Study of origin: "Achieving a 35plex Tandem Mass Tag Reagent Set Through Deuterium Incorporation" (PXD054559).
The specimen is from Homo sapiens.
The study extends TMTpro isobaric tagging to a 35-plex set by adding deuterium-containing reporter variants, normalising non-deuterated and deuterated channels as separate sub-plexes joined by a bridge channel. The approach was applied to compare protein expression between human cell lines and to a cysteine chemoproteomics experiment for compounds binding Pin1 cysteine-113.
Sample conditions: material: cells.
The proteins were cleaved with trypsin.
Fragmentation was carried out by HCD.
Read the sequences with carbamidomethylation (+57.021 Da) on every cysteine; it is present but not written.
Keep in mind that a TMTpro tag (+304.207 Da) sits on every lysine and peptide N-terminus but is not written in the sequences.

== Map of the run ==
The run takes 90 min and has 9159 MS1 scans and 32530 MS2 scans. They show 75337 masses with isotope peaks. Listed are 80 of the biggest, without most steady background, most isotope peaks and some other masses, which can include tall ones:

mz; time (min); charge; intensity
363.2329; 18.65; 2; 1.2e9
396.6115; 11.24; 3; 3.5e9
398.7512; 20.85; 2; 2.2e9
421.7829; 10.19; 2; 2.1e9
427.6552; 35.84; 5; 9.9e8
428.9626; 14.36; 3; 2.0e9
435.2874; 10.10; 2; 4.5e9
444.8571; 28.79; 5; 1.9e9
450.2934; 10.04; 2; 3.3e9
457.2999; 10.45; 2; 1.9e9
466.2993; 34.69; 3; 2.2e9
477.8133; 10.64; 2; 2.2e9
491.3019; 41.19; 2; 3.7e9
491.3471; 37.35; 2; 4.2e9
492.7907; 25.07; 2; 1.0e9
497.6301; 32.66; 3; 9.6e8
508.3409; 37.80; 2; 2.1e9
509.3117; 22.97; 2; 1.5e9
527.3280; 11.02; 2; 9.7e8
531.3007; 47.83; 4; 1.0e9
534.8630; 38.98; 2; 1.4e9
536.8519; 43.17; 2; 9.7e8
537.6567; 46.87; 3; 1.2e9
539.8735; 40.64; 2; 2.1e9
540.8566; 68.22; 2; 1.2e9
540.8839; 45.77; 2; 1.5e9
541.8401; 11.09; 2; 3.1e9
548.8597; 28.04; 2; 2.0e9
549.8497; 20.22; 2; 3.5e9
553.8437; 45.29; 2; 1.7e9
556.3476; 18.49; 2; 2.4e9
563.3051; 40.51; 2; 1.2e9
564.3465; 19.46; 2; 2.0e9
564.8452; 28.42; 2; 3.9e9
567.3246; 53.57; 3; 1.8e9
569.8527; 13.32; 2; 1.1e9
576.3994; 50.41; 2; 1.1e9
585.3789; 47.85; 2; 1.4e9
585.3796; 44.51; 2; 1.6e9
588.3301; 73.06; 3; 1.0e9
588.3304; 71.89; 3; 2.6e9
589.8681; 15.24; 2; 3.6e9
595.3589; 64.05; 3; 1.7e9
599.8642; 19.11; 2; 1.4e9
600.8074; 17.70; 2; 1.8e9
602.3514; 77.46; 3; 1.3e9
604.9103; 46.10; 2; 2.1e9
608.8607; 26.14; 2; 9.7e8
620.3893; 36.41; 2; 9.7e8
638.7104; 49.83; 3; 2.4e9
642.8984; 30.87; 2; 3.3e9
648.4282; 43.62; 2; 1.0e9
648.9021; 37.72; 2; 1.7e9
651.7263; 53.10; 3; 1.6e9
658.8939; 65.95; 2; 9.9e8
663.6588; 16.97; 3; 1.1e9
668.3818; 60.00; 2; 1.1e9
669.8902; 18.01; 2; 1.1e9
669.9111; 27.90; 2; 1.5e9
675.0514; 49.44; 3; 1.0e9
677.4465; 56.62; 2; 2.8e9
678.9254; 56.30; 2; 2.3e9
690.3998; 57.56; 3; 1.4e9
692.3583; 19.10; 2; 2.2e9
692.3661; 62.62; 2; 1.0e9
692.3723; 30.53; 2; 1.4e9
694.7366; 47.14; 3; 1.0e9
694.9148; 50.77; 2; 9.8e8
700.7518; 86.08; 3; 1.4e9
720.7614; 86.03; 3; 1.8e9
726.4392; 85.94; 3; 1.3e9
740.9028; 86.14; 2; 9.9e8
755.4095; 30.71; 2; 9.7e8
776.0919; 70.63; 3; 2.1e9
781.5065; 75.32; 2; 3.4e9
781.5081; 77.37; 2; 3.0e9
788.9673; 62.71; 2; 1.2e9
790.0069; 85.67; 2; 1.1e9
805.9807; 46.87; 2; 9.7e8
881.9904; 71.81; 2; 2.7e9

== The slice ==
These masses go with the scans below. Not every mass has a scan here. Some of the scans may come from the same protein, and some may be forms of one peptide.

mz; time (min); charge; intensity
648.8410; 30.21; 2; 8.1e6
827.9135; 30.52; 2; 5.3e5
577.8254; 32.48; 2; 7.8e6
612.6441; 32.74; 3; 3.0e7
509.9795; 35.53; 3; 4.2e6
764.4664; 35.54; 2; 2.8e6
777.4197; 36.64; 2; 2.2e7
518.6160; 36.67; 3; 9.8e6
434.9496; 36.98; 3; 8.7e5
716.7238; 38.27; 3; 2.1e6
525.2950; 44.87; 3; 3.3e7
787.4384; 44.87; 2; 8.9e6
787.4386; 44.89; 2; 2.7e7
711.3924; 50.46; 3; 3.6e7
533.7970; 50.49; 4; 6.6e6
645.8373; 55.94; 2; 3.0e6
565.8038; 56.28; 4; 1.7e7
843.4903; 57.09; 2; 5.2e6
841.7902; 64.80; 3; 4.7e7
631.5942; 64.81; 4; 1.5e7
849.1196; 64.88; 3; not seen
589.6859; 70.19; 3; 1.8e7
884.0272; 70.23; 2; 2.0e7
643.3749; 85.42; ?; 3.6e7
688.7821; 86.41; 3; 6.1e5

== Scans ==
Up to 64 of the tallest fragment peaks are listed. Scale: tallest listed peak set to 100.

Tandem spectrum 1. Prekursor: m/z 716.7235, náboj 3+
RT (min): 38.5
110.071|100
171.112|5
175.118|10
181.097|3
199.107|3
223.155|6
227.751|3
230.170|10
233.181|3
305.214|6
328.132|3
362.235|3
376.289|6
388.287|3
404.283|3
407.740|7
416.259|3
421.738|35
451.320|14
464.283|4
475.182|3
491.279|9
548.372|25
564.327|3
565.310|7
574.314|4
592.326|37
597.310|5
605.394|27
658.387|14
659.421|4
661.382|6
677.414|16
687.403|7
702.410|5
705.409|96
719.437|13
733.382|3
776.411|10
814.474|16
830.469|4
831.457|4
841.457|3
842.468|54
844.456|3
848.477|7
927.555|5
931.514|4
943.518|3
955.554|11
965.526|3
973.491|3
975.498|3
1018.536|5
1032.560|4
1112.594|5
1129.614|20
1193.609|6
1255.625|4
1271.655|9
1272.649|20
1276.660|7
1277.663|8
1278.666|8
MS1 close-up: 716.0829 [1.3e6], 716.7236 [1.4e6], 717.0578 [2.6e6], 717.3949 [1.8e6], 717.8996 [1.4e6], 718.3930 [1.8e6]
Matched peaks:
- Imm-H, 110.071
- int PT-CO, 171.112
- int PT-H2O, 181.097
- int PT, 199.107
- tag ion, 305.214
- b1, 362.235
- b5^2+, 421.738
- y1, 451.320
- int PTM(+15.99)E, 475.182
- b2, 491.279
- y2, 548.372
- a3, 564.327
- y8-CH4SO^2+, 565.310
- b3-H2O, 574.314
- b3, 592.326
- y8^2+, 597.310
- y3, 605.394
- a4, 677.414
- b4-H2O, 687.403
- y4-NH3, 702.410
- b4, 705.409
- y4, 719.437
- a5, 814.474
- y5-H2O, 830.469
- y5-NH3, 831.457
- b5, 842.468
- y5, 848.477
- a6, 927.555
- y6-CH4SO, 931.514
- b6, 955.554
- y7-CH4SO, 1032.560
- y8-CH4SO, 1129.614
- y8, 1193.609
Top candidate: GETIHIPTM(+15.99)ENGPK
Estimated probability: 99%
Source protein: Branched-chain-amino-acid aminotransferase, cytosolic (BCAT1, P54687)

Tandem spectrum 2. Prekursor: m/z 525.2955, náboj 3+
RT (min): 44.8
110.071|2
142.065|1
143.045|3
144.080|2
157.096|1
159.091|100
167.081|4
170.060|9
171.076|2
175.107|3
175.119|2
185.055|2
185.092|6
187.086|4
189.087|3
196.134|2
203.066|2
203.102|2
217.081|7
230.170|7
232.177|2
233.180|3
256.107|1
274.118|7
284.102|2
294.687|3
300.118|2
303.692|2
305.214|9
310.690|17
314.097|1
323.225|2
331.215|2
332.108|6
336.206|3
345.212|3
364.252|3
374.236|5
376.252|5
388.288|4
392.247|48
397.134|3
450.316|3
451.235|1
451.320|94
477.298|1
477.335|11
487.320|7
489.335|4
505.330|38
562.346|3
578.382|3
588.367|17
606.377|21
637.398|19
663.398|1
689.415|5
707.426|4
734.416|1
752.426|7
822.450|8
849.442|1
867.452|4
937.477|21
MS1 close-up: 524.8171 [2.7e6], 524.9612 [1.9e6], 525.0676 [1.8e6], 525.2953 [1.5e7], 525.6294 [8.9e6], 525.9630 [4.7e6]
Matched peaks:
- Imm-W, 159.091
- int TT-CO, 175.107
- int TT-H2O, 185.092
- int TD-CO, 189.087
- int TT, 203.102
- int TD, 217.081
- tag ion, 305.214
- y2-NH3^2+, 310.690
- int TDD-H2O, 314.097
- int TDD, 332.108
- a1, 364.252
- b1, 392.247
- y1, 451.320
- a2, 477.335
- b2-H2O, 487.320
- b2, 505.330
- a3, 578.382
- b3-H2O, 588.367
- b3, 606.377
- y2, 637.398
- b4-H2O, 689.415
- b4, 707.426
- y3-H2O, 734.416
- y3, 752.426
- b5, 822.450
- y4-H2O, 849.442
- y4, 867.452
- b6, 937.477
Top candidate: SITTDDWK
Estimated probability: 99%
Source protein: Leukotriene A-4 hydrolase (LTA4H, P09960)

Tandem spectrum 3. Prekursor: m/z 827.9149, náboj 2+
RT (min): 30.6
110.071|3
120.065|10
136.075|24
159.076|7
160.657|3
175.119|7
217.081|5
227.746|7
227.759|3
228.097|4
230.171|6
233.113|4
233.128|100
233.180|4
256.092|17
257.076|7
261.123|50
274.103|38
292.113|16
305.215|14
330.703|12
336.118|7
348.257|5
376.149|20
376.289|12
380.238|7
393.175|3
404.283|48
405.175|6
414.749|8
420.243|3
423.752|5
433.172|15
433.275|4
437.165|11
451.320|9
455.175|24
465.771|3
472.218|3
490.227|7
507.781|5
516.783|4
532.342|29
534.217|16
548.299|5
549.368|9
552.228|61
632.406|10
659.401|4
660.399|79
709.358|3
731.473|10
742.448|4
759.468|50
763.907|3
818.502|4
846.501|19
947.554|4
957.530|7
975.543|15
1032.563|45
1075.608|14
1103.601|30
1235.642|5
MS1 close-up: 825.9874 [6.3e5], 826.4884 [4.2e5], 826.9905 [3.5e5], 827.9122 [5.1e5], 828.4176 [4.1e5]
Matched peaks:
- y1, 120.065
- Imm-Y, 136.075
- y2-H2O, 159.076
- int SE, 217.081
- int PY-CO, 233.128
- int PY, 261.123
- y3-H2O, 274.103
- y3, 292.113
- tag ion, 305.215
- int YN(+0.98)G, 336.118
- int PYN(+0.98), 376.149
- a1, 376.289
- b1, 404.283
- int PYN(+0.98)G, 433.172
- y4-H2O, 437.165
- y4, 455.175
- b2, 532.342
- y5-H2O, 534.217
- y5, 552.228
- a3, 632.406
- b3, 660.399
- a4, 731.473
- b4-NH3, 742.448
- b4, 759.468
- a5, 818.502
- b5, 846.501
- a6, 947.554
- b6-H2O, 957.530
- b6, 975.543
- b7, 1032.563
- a8, 1075.608
- b8, 1103.601
Top candidate: VQQVSEGAPYN(+0.98)GT
Estimated probability: 98%
Source protein: TELO2-interacting protein 2 (TTI2, Q6NXR4)

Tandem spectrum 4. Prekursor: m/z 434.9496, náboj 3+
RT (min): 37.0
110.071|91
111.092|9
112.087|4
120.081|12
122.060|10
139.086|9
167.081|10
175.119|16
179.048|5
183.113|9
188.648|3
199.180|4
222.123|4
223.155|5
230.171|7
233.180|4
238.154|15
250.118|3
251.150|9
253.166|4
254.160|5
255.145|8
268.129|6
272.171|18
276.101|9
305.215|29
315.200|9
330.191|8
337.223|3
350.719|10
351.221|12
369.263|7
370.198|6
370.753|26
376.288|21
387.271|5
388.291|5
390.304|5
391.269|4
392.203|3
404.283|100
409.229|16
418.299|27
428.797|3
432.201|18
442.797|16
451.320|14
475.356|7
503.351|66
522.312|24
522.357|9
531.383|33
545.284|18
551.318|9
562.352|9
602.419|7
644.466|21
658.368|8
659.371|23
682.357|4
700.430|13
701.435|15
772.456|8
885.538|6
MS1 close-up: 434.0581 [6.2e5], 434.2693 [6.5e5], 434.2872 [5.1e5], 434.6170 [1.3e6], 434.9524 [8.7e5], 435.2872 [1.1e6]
Matched peaks:
- Imm-H, 110.071
- Imm-R-NH3, 112.087
- y1, 175.119
- y2-H2O, 254.160
- y2-NH3, 255.145
- y2, 272.171
- tag ion, 305.215
- y5^2+, 330.191
- a1, 390.304
- b4^2+, 391.269
- y3-NH3, 392.203
- y3, 409.229
- b1, 418.299
- y4, 522.312
- b2, 531.383
- b3, 644.466
- y5, 659.371
- y6, 772.456
- y7, 885.538
Top candidate: LLIHLHPR
Estimated probability: 99%
Source protein: Negative elongation factor B (NELFB, Q8WX92)

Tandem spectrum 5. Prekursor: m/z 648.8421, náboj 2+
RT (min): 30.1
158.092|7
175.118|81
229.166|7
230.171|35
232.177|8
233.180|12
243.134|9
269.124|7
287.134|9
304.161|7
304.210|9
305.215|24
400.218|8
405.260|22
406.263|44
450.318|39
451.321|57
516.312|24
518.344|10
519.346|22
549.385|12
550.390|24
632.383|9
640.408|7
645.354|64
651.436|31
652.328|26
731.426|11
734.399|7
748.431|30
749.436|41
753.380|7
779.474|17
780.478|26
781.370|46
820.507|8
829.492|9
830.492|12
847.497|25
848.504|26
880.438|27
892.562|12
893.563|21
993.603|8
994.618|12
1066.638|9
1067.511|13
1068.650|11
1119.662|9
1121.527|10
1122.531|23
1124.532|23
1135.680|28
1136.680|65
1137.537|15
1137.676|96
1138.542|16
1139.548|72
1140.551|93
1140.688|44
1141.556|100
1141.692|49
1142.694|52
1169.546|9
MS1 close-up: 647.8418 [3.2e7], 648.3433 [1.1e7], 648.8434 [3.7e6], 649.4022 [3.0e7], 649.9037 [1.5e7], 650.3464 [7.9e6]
Matched peaks:
- y1-NH3, 158.092
- y1, 175.118
- y2-NH3, 287.134
- y2, 304.161
- tag ion, 305.215
- y3-NH3, 400.218
- b1, 406.263
- y4, 516.312
- y5, 645.354
- b3, 652.328
- a4, 753.380
- b4, 781.370
- b5, 880.438
Top candidate: TMDEVIER
Estimated probability: 99%
Source protein: Retinal dehydrogenase 2 (ALDH1A2, O94788)

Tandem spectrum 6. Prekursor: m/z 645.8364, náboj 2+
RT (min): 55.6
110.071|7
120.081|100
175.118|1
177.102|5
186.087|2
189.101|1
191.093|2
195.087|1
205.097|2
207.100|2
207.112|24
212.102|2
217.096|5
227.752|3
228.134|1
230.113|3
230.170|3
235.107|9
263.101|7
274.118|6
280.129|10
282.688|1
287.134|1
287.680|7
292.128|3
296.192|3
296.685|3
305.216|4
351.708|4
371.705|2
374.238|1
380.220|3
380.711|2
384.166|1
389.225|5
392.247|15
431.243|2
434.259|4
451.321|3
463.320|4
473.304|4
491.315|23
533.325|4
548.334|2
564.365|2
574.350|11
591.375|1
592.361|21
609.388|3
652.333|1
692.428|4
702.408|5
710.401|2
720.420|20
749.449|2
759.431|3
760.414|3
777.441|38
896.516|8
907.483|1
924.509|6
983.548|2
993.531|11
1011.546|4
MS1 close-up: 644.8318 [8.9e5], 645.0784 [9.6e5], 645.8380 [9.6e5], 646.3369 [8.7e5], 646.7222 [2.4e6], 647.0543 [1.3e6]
Matched peaks:
- Imm-F, 120.081
- int GF-CO, 177.102
- int QG, 186.087
- int GF, 205.097
- int FS-CO, 207.112
- int TQ-H2O, 212.102
- int FS-H2O, 217.096
- int TQ, 230.113
- int FS, 235.107
- y2-NH3, 263.101
- int GFS-H2O, 274.118
- y2, 280.129
- int TQG, 287.134
- int GFS, 292.128
- tag ion, 305.216
- b1, 392.247
- a2, 463.320
- b2-H2O, 473.304
- b2, 491.315
- a3, 564.365
- b3-H2O, 574.350
- b3, 592.361
- a4, 692.428
- b4-H2O, 702.408
- b4, 720.420
- a5, 749.449
- b5-H2O, 759.431
- b5-NH3, 760.414
- b5, 777.441
- a6, 896.516
- b6-NH3, 907.483
- b6, 924.509
- a7, 983.548
- b7-H2O, 993.531
- b7, 1011.546
Top candidate: SVTQGFSFN
Estimated probability: 99%
Source protein: Septin-8 (SEPTIN8, Q92599)

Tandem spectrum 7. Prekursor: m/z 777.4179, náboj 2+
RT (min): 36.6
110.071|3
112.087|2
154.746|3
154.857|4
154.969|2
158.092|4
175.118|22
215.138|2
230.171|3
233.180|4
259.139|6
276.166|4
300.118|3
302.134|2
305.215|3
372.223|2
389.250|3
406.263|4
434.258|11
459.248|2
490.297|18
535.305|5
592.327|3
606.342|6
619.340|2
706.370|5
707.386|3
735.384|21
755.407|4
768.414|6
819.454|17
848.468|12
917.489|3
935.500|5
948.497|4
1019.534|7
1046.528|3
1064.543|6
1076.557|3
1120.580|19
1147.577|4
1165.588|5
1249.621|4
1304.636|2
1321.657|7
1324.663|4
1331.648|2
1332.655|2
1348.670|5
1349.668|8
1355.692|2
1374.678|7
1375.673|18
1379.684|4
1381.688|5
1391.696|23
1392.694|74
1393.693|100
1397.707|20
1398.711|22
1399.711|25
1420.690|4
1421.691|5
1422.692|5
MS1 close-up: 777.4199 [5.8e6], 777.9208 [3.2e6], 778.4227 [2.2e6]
Matched peaks:
- Imm-R-NH3, 112.087
- y1-NH3, 158.092
- y1, 175.118
- y2-NH3, 259.139
- y2, 276.166
- int TAE, 302.134
- tag ion, 305.215
- y3-NH3, 372.223
- y3, 389.250
- a1, 406.263
- b1, 434.258
- y4, 490.297
- b2, 535.305
- b3, 606.342
- y5, 619.340
- y6, 706.370
- a4, 707.386
- b4, 735.384
- precursor-H2O^2+, 768.414
- y7, 819.454
- b5, 848.468
- b6-H2O, 917.489
- b6, 935.500
- y8, 948.497
- y9, 1019.534
- b7-H2O, 1046.528
- b7, 1064.543
- y10, 1120.580
- b8-H2O, 1147.577
- b8, 1165.588
Top candidate: ETAELSETLTR
Estimated probability: 99%
Source protein: Phostensin (PPP1R18, Q6NYC8)

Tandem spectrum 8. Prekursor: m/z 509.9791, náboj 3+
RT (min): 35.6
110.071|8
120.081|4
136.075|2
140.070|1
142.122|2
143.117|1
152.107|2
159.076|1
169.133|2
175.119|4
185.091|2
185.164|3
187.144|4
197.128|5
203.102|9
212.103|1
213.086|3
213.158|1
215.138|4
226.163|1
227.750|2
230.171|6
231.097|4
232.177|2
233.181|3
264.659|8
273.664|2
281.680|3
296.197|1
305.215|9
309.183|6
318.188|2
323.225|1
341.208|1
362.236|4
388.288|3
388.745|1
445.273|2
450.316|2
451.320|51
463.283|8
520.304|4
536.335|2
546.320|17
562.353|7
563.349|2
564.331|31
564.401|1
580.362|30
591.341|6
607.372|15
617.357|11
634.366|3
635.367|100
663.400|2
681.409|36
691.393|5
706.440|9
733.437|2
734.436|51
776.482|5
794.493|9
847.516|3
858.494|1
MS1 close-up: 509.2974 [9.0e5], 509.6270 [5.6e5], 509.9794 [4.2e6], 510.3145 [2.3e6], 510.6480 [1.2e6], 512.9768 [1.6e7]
Matched peaks:
- int TT-H2O, 185.091
- int VL-CO, 185.164
- int LT-CO, 187.144
- int LT-H2O, 197.128
- int TT, 203.102
- int TE-H2O, 213.086
- int VL, 213.158
- int LT, 215.138
- y1^2+, 226.163
- int TE, 231.097
- y2-H2O^2+, 281.680
- tag ion, 305.215
- y3^2+, 341.208
- b1, 362.236
- y4-H2O^2+, 388.745
- b2-H2O, 445.273
- y1, 451.320
- b2, 463.283
- a3, 536.335
- b3-H2O, 546.320
- y2-H2O, 562.353
- b3, 564.331
- y2, 580.362
- a4, 607.372
- b4-H2O, 617.357
- b4, 635.367
- y3-H2O, 663.400
- y3, 681.409
- a5, 706.440
- b5, 734.436
- y4-H2O, 776.482
- y4, 794.493
- b6, 847.516
Top candidate: GTTAVLTEK
Estimated probability: 99%
Source protein: Proteasome subunit beta type-7 (PSMB7, Q99436)

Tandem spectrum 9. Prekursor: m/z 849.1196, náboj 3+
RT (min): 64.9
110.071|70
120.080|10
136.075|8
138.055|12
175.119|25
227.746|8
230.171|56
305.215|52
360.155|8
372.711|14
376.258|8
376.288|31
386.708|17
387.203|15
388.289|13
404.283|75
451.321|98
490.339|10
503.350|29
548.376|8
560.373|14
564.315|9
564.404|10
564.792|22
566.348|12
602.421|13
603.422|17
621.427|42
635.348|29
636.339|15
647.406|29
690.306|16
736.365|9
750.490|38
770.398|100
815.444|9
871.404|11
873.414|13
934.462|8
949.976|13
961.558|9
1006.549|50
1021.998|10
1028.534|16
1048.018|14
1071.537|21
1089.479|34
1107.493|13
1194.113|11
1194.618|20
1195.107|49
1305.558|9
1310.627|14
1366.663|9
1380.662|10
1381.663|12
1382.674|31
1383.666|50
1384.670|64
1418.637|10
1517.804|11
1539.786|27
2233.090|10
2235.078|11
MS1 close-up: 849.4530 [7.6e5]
Matched peaks:
- Imm-F, 120.080
- tag ion, 305.215
- int PFD, 360.155
- a1, 376.288
- b1, 404.283
- y1, 451.321
- b2, 503.350
- b3, 560.373
- y2, 566.348
- b4, 647.406
- y11^2+, 770.398
- y14^2+, 949.976
- y6, 961.558
- b7, 1006.549
- y16^2+, 1021.998
- y17^2+, 1071.537
- y11, 1539.786
Top candidate: VVGSPFDPTTEQGPQIDK with a sodium ion in place of a proton (+21.982 Da) (unlocalised)
Estimated probability: 40%
Other possibilities: another sequence or form (60%)
Source protein: Retinal dehydrogenase 2 (ALDH1A2, O94788), if the peptide is right

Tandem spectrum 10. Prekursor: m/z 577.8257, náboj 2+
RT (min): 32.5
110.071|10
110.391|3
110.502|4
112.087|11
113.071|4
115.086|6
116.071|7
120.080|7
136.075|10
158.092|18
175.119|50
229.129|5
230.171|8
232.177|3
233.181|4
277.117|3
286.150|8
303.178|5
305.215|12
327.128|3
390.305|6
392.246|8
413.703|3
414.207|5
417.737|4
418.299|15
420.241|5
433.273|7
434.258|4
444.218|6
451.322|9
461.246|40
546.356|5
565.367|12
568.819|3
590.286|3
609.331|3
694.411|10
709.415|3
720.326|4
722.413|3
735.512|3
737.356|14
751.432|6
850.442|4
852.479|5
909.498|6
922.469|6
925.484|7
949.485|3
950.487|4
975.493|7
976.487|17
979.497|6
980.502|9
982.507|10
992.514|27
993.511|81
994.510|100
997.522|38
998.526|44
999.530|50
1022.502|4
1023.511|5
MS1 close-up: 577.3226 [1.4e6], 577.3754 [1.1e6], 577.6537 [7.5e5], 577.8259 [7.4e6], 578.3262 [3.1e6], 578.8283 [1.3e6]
Matched peaks:
- Imm-R-NH3, 112.087
- Imm-F, 120.080
- y1-NH3, 158.092
- y1, 175.119
- y2-NH3, 229.129
- y3-NH3, 286.150
- y3, 303.178
- tag ion, 305.215
- a1, 390.305
- b1, 418.299
- y5-NH3, 444.218
- y5, 461.246
- b2, 565.367
- precursor-H2O^2+, 568.819
- y6, 590.286
- b3, 694.411
- y7-NH3, 720.326
- y7, 737.356
- b4, 751.432
- b5, 852.479
- b6, 909.498
Top candidate: LFEGTGAR
Estimated probability: 99%
Source protein: TELO2-interacting protein 2 (TTI2, Q6NXR4)

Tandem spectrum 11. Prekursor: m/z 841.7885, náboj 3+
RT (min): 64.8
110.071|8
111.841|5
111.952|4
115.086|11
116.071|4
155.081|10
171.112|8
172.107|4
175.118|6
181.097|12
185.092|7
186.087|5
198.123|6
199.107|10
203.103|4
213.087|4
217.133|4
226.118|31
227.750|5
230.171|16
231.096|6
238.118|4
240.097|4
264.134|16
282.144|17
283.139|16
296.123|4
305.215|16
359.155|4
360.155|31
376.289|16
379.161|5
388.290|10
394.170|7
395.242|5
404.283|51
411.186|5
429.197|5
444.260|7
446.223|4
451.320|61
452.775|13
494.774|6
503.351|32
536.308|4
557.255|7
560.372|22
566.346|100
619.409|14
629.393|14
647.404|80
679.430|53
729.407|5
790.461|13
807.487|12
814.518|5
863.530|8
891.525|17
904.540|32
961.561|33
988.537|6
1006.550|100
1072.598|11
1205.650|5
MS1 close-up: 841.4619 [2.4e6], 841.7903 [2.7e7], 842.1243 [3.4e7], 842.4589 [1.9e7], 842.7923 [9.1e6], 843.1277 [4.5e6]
Matched peaks:
- int GP, 155.081
- int PT-CO, 171.112
- int PT-H2O, 181.097
- int SP, 185.092
- int QG, 186.087
- int PQ-CO, 198.123
- int PT, 199.107
- int TT, 203.103
- int DP, 213.087
- int PQ, 226.118
- int TE, 231.096
- int QGP, 283.139
- tag ion, 305.215
- int TEQ, 359.155
- int PFD, 360.155
- a1, 376.289
- y4-H2O^2+, 395.242
- b1, 404.283
- int PTTE, 429.197
- y5-NH3^2+, 444.260
- y1, 451.320
- y5^2+, 452.775
- b2, 503.351
- y7-H2O^2+, 536.308
- int PTTEQ, 557.255
- b3, 560.372
- y2, 566.346
- a4, 619.409
- b4-H2O, 629.393
- b4, 647.404
- y3, 679.430
- y4-NH3, 790.461
- y4, 807.487
- a6, 863.530
- b6, 891.525
- y5, 904.540
- y6, 961.561
- b7-H2O, 988.537
- b7, 1006.550
- y7-NH3, 1072.598
Top candidate: VVGSPFDPTTEQGPQIDK
Estimated probability: 99%
Source protein: Retinal dehydrogenase 2 (ALDH1A2, O94788)

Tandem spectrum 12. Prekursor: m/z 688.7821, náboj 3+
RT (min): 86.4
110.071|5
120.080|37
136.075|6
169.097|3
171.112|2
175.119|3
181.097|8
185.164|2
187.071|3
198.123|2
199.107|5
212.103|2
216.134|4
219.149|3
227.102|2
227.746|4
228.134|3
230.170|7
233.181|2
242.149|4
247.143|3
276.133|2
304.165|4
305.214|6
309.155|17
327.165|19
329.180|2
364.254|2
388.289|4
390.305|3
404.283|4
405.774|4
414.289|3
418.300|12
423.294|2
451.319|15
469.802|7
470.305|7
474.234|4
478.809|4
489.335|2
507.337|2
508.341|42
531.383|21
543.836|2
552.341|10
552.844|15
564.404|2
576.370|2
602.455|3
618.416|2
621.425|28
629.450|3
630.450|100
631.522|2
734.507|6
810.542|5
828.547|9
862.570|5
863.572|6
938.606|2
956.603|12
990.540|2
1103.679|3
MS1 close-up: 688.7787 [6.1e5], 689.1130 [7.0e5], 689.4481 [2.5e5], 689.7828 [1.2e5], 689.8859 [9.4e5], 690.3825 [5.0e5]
Matched peaks:
- tag ion, 305.214
- a1, 390.305
- b1, 418.300
- y1, 451.319
- y2, 508.341
- b2, 531.383
- b3, 618.416
- y3, 621.425
- y4, 734.507
Top candidate: LLSGNLALRSLLGK isolated at M+1
Estimated probability: 98%
Source protein: Transmembrane protein 177 (TMEM177, Q53S58)

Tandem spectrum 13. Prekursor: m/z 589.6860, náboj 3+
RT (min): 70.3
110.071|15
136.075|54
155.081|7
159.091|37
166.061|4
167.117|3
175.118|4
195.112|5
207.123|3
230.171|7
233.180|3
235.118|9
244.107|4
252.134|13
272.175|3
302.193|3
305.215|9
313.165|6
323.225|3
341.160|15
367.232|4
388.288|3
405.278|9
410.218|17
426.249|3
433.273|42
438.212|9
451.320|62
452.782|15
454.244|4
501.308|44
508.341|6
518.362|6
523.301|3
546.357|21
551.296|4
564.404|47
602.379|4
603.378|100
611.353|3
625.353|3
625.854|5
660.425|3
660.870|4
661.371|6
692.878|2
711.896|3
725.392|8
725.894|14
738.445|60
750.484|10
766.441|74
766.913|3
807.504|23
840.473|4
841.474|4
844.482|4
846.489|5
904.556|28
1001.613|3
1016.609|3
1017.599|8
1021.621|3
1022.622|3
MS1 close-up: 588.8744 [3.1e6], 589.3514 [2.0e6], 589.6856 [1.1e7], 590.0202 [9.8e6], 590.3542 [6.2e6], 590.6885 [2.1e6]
Matched peaks:
- Imm-Y, 136.075
- int PG, 155.081
- Imm-W, 159.091
- int PP-CO, 167.117
- int PP, 195.112
- int GW, 244.107
- int PPG, 252.134
- tag ion, 305.215
- int PGW, 341.160
- y3-NH3^2+, 367.232
- a1, 405.278
- b1, 433.273
- int PPGW, 438.212
- y1, 451.320
- y5^2+, 452.782
- int PGWL, 454.244
- y6^2+, 501.308
- a2, 518.362
- b2, 546.357
- int PPGWL, 551.296
- y2, 564.404
- b3, 603.378
- y8^2+, 611.353
- a4, 738.445
- y3, 750.484
- b4, 766.441
- y4, 807.504
- y5, 904.556
- y6, 1001.613
Top candidate: QLGYPPGWLK
Estimated probability: 99%
Source protein: Zinc finger CCHC domain-containing protein 8 (ZCCHC8, Q6NZY4)

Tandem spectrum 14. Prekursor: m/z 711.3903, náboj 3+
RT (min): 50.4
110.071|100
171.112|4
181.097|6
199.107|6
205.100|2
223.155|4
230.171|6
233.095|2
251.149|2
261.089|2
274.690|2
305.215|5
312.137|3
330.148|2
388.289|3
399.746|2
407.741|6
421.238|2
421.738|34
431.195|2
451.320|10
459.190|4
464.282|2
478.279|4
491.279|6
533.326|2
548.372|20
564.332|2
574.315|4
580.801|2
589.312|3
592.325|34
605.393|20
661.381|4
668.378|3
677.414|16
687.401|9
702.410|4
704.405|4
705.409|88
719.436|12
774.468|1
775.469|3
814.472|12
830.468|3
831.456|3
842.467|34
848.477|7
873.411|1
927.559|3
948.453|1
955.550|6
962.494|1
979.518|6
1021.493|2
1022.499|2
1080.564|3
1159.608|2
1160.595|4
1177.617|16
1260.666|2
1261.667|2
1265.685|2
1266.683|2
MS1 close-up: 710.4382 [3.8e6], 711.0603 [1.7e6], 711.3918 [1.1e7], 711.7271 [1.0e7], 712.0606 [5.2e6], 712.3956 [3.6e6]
Compared with scan 1, the neutral mass is about 16.00 Da lighter. Recurring here: scan 1's b5, b5^2+, b6, y1, y2, y3, y4 and y5. Shifted by that mass, divided by the ion's charge: that scan's y8 to 1177.617, y8^2+ to 589.312.
Matched peaks:
- Imm-H, 110.071
- int PT-CO, 171.112
- int PT-H2O, 181.097
- int PT, 199.107
- int TM-CO, 205.100
- int IH-CO, 223.155
- int TM, 233.095
- int IH, 251.149
- int ME, 261.089
- y2^2+, 274.690
- tag ion, 305.215
- int PTM-H2O, 312.137
- int PTM, 330.148
- b5^2+, 421.738
- y1, 451.320
- int PTME, 459.190
- b6^2+, 478.279
- b2, 491.279
- y2, 548.372
- a3, 564.332
- b3-H2O, 574.315
- y8-NH3^2+, 580.801
- y8^2+, 589.312
- b3, 592.325
- y3, 605.393
- a4, 677.414
- b4-H2O, 687.401
- y4-NH3, 702.410
- b4, 705.409
- y4, 719.436
- a5, 814.472
- y5-H2O, 830.468
- y5-NH3, 831.456
- b5, 842.467
- y5, 848.477
- a6, 927.559
- b6, 955.550
- y6-NH3, 962.494
- y6, 979.518
- y7, 1080.564
- y8-H2O, 1159.608
- y8-NH3, 1160.595
- y8, 1177.617
- b9-H2O, 1266.683
Top candidate: GETIHIPTMENGPK
Estimated probability: 99%
Source protein: Branched-chain-amino-acid aminotransferase, cytosolic (BCAT1, P54687)

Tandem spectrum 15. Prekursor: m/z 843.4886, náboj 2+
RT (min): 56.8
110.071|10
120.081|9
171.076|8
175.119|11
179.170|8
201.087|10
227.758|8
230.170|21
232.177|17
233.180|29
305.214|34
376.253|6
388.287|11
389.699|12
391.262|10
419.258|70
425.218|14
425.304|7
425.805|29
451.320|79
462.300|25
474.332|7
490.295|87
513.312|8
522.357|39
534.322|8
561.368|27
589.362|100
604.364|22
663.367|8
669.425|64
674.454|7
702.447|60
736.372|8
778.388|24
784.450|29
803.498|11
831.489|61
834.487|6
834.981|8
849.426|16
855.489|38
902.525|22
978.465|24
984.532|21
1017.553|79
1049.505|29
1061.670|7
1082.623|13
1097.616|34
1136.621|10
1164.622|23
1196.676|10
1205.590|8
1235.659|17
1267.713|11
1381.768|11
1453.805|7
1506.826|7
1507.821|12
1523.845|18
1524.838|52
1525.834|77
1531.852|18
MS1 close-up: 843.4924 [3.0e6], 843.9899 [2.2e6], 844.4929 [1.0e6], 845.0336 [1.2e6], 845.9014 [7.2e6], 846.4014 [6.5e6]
Matched peaks:
- Imm-F, 120.081
- int EA, 201.087
- tag ion, 305.214
- a1, 391.262
- b1, 419.258
- y1, 451.320
- a2, 462.300
- b2, 490.295
- y2, 522.357
- a3, 561.368
- b3, 589.362
- y3, 669.425
- a4, 674.454
- b4, 702.447
- y4, 784.450
- a5, 803.498
- b5, 831.489
- precursor-H2O^2+, 834.487
- precursor-NH3^2+, 834.981
- y5, 855.489
- b6, 902.525
- y6, 984.532
- b7, 1017.553
- y7, 1097.616
- a8, 1136.621
- b8, 1164.622
- y8, 1196.676
- b9, 1235.659
- y9, 1267.713
Top candidate: NAVLEADFAK
Estimated probability: 99%
Source protein: Proteasome subunit beta type-7 (PSMB7, Q99436)

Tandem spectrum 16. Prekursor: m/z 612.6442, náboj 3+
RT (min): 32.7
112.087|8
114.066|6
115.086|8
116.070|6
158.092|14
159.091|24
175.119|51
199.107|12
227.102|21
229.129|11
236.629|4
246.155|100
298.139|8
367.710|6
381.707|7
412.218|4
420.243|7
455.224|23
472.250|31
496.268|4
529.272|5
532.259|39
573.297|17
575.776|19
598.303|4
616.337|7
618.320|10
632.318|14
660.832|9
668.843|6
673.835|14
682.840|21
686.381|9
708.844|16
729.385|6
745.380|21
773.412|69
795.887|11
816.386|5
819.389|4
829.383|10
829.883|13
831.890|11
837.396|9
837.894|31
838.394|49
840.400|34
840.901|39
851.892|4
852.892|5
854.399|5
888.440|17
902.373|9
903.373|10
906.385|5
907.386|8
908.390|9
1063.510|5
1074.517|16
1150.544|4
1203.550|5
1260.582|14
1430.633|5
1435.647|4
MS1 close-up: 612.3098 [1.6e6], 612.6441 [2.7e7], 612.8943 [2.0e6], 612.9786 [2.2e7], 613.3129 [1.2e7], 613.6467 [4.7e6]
Matched peaks:
- Imm-R-NH3, 112.087
- y1-NH3, 158.092
- Imm-W, 159.091
- y1, 175.119
- int TP, 199.107
- int PE, 227.102
- y2-NH3, 229.129
- y4^2+, 236.629
- y2, 246.155
- int PEA, 298.139
- b4^2+, 381.707
- b1, 420.243
- y4-NH3, 455.224
- y4, 472.250
- b6^2+, 532.259
- y5, 573.297
- b7^2+, 575.776
- b3-NH3, 616.337
- b8^2+, 632.318
- b9-H2O^2+, 673.835
- b9^2+, 682.840
- y6, 686.381
- y12^2+, 708.844
- b4-NH3, 745.380
- y7, 773.412
- b11^2+, 795.887
- y8, 888.440
- b6, 1063.510
- y9, 1074.517
- b7, 1150.544
- y11, 1260.582
Top candidate: DRGEWDSLTPEAR
Estimated probability: 99%
Source protein: Ubiquitin conjugation factor E4 A (UBE4A, Q14139)

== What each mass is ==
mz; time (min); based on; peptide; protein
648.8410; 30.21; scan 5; TMDEVIER; ALDH1A2
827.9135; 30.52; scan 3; VQQVSEGAPYN(+0.98)GT; TTI2
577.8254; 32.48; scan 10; LFEGTGAR; TTI2
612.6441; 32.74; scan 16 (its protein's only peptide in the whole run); DRGEWDSLTPEAR; UBE4A (rests on one peptide)
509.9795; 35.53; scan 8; GTTAVLTEK; PSMB7
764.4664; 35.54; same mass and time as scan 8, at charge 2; GTTAVLTEK; PSMB7
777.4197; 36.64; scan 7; ETAELSETLTR; PPP1R18
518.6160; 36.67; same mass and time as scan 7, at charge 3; ETAELSETLTR; PPP1R18
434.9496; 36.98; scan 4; LLIHLHPR; NELFB
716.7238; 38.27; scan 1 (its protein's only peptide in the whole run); GETIHIPTM(+15.99)ENGPK; BCAT1 (rests on one peptide)
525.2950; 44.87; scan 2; SITTDDWK; LTA4H
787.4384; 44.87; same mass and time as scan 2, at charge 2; SITTDDWK; LTA4H
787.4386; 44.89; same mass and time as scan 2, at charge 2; SITTDDWK; LTA4H
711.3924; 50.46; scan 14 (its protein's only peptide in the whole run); GETIHIPTMENGPK; BCAT1 (rests on one peptide)
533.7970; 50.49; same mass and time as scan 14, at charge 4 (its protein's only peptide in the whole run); GETIHIPTMENGPK; BCAT1 (rests on one peptide)
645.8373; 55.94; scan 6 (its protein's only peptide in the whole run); SVTQGFSFN; SEPTIN8 (rests on one peptide)
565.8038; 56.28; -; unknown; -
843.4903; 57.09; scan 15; NAVLEADFAK; PSMB7
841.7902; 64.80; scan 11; VVGSPFDPTTEQGPQIDK; ALDH1A2
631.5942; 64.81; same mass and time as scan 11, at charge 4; VVGSPFDPTTEQGPQIDK; ALDH1A2
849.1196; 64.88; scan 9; VVGSPFDPTTEQGPQIDK with a sodium ion in place of a proton (+21.982 Da) (unlocalised) (only a guess); ALDH1A2, if the peptide is right
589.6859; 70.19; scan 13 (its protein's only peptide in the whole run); QLGYPPGWLK; ZCCHC8 (rests on one peptide)
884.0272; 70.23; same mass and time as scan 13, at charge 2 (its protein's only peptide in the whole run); QLGYPPGWLK; ZCCHC8 (rests on one peptide)
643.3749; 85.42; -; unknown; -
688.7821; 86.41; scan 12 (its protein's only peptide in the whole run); LLSGNLALRSLLGK isolated at M+1; TMEM177 (rests on one peptide)

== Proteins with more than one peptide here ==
- Scans 3 and 10: 2 peptides of TELO2-interacting protein 2 (TTI2, Q6NXR4). These scans cover residues 67-74 and 496-508 of its 508 residues.
- Scans 5 and 11: 2 peptides of Retinal dehydrogenase 2 (ALDH1A2, O94788). These scans cover residues 348-365 and 430-437 of its 518 residues. Scan 9 may belong here too.
- Scans 8 and 15: 2 peptides of Proteasome subunit beta type-7 (PSMB7, Q99436). These scans cover residues 22-31 and 250-258 of its 277 residues.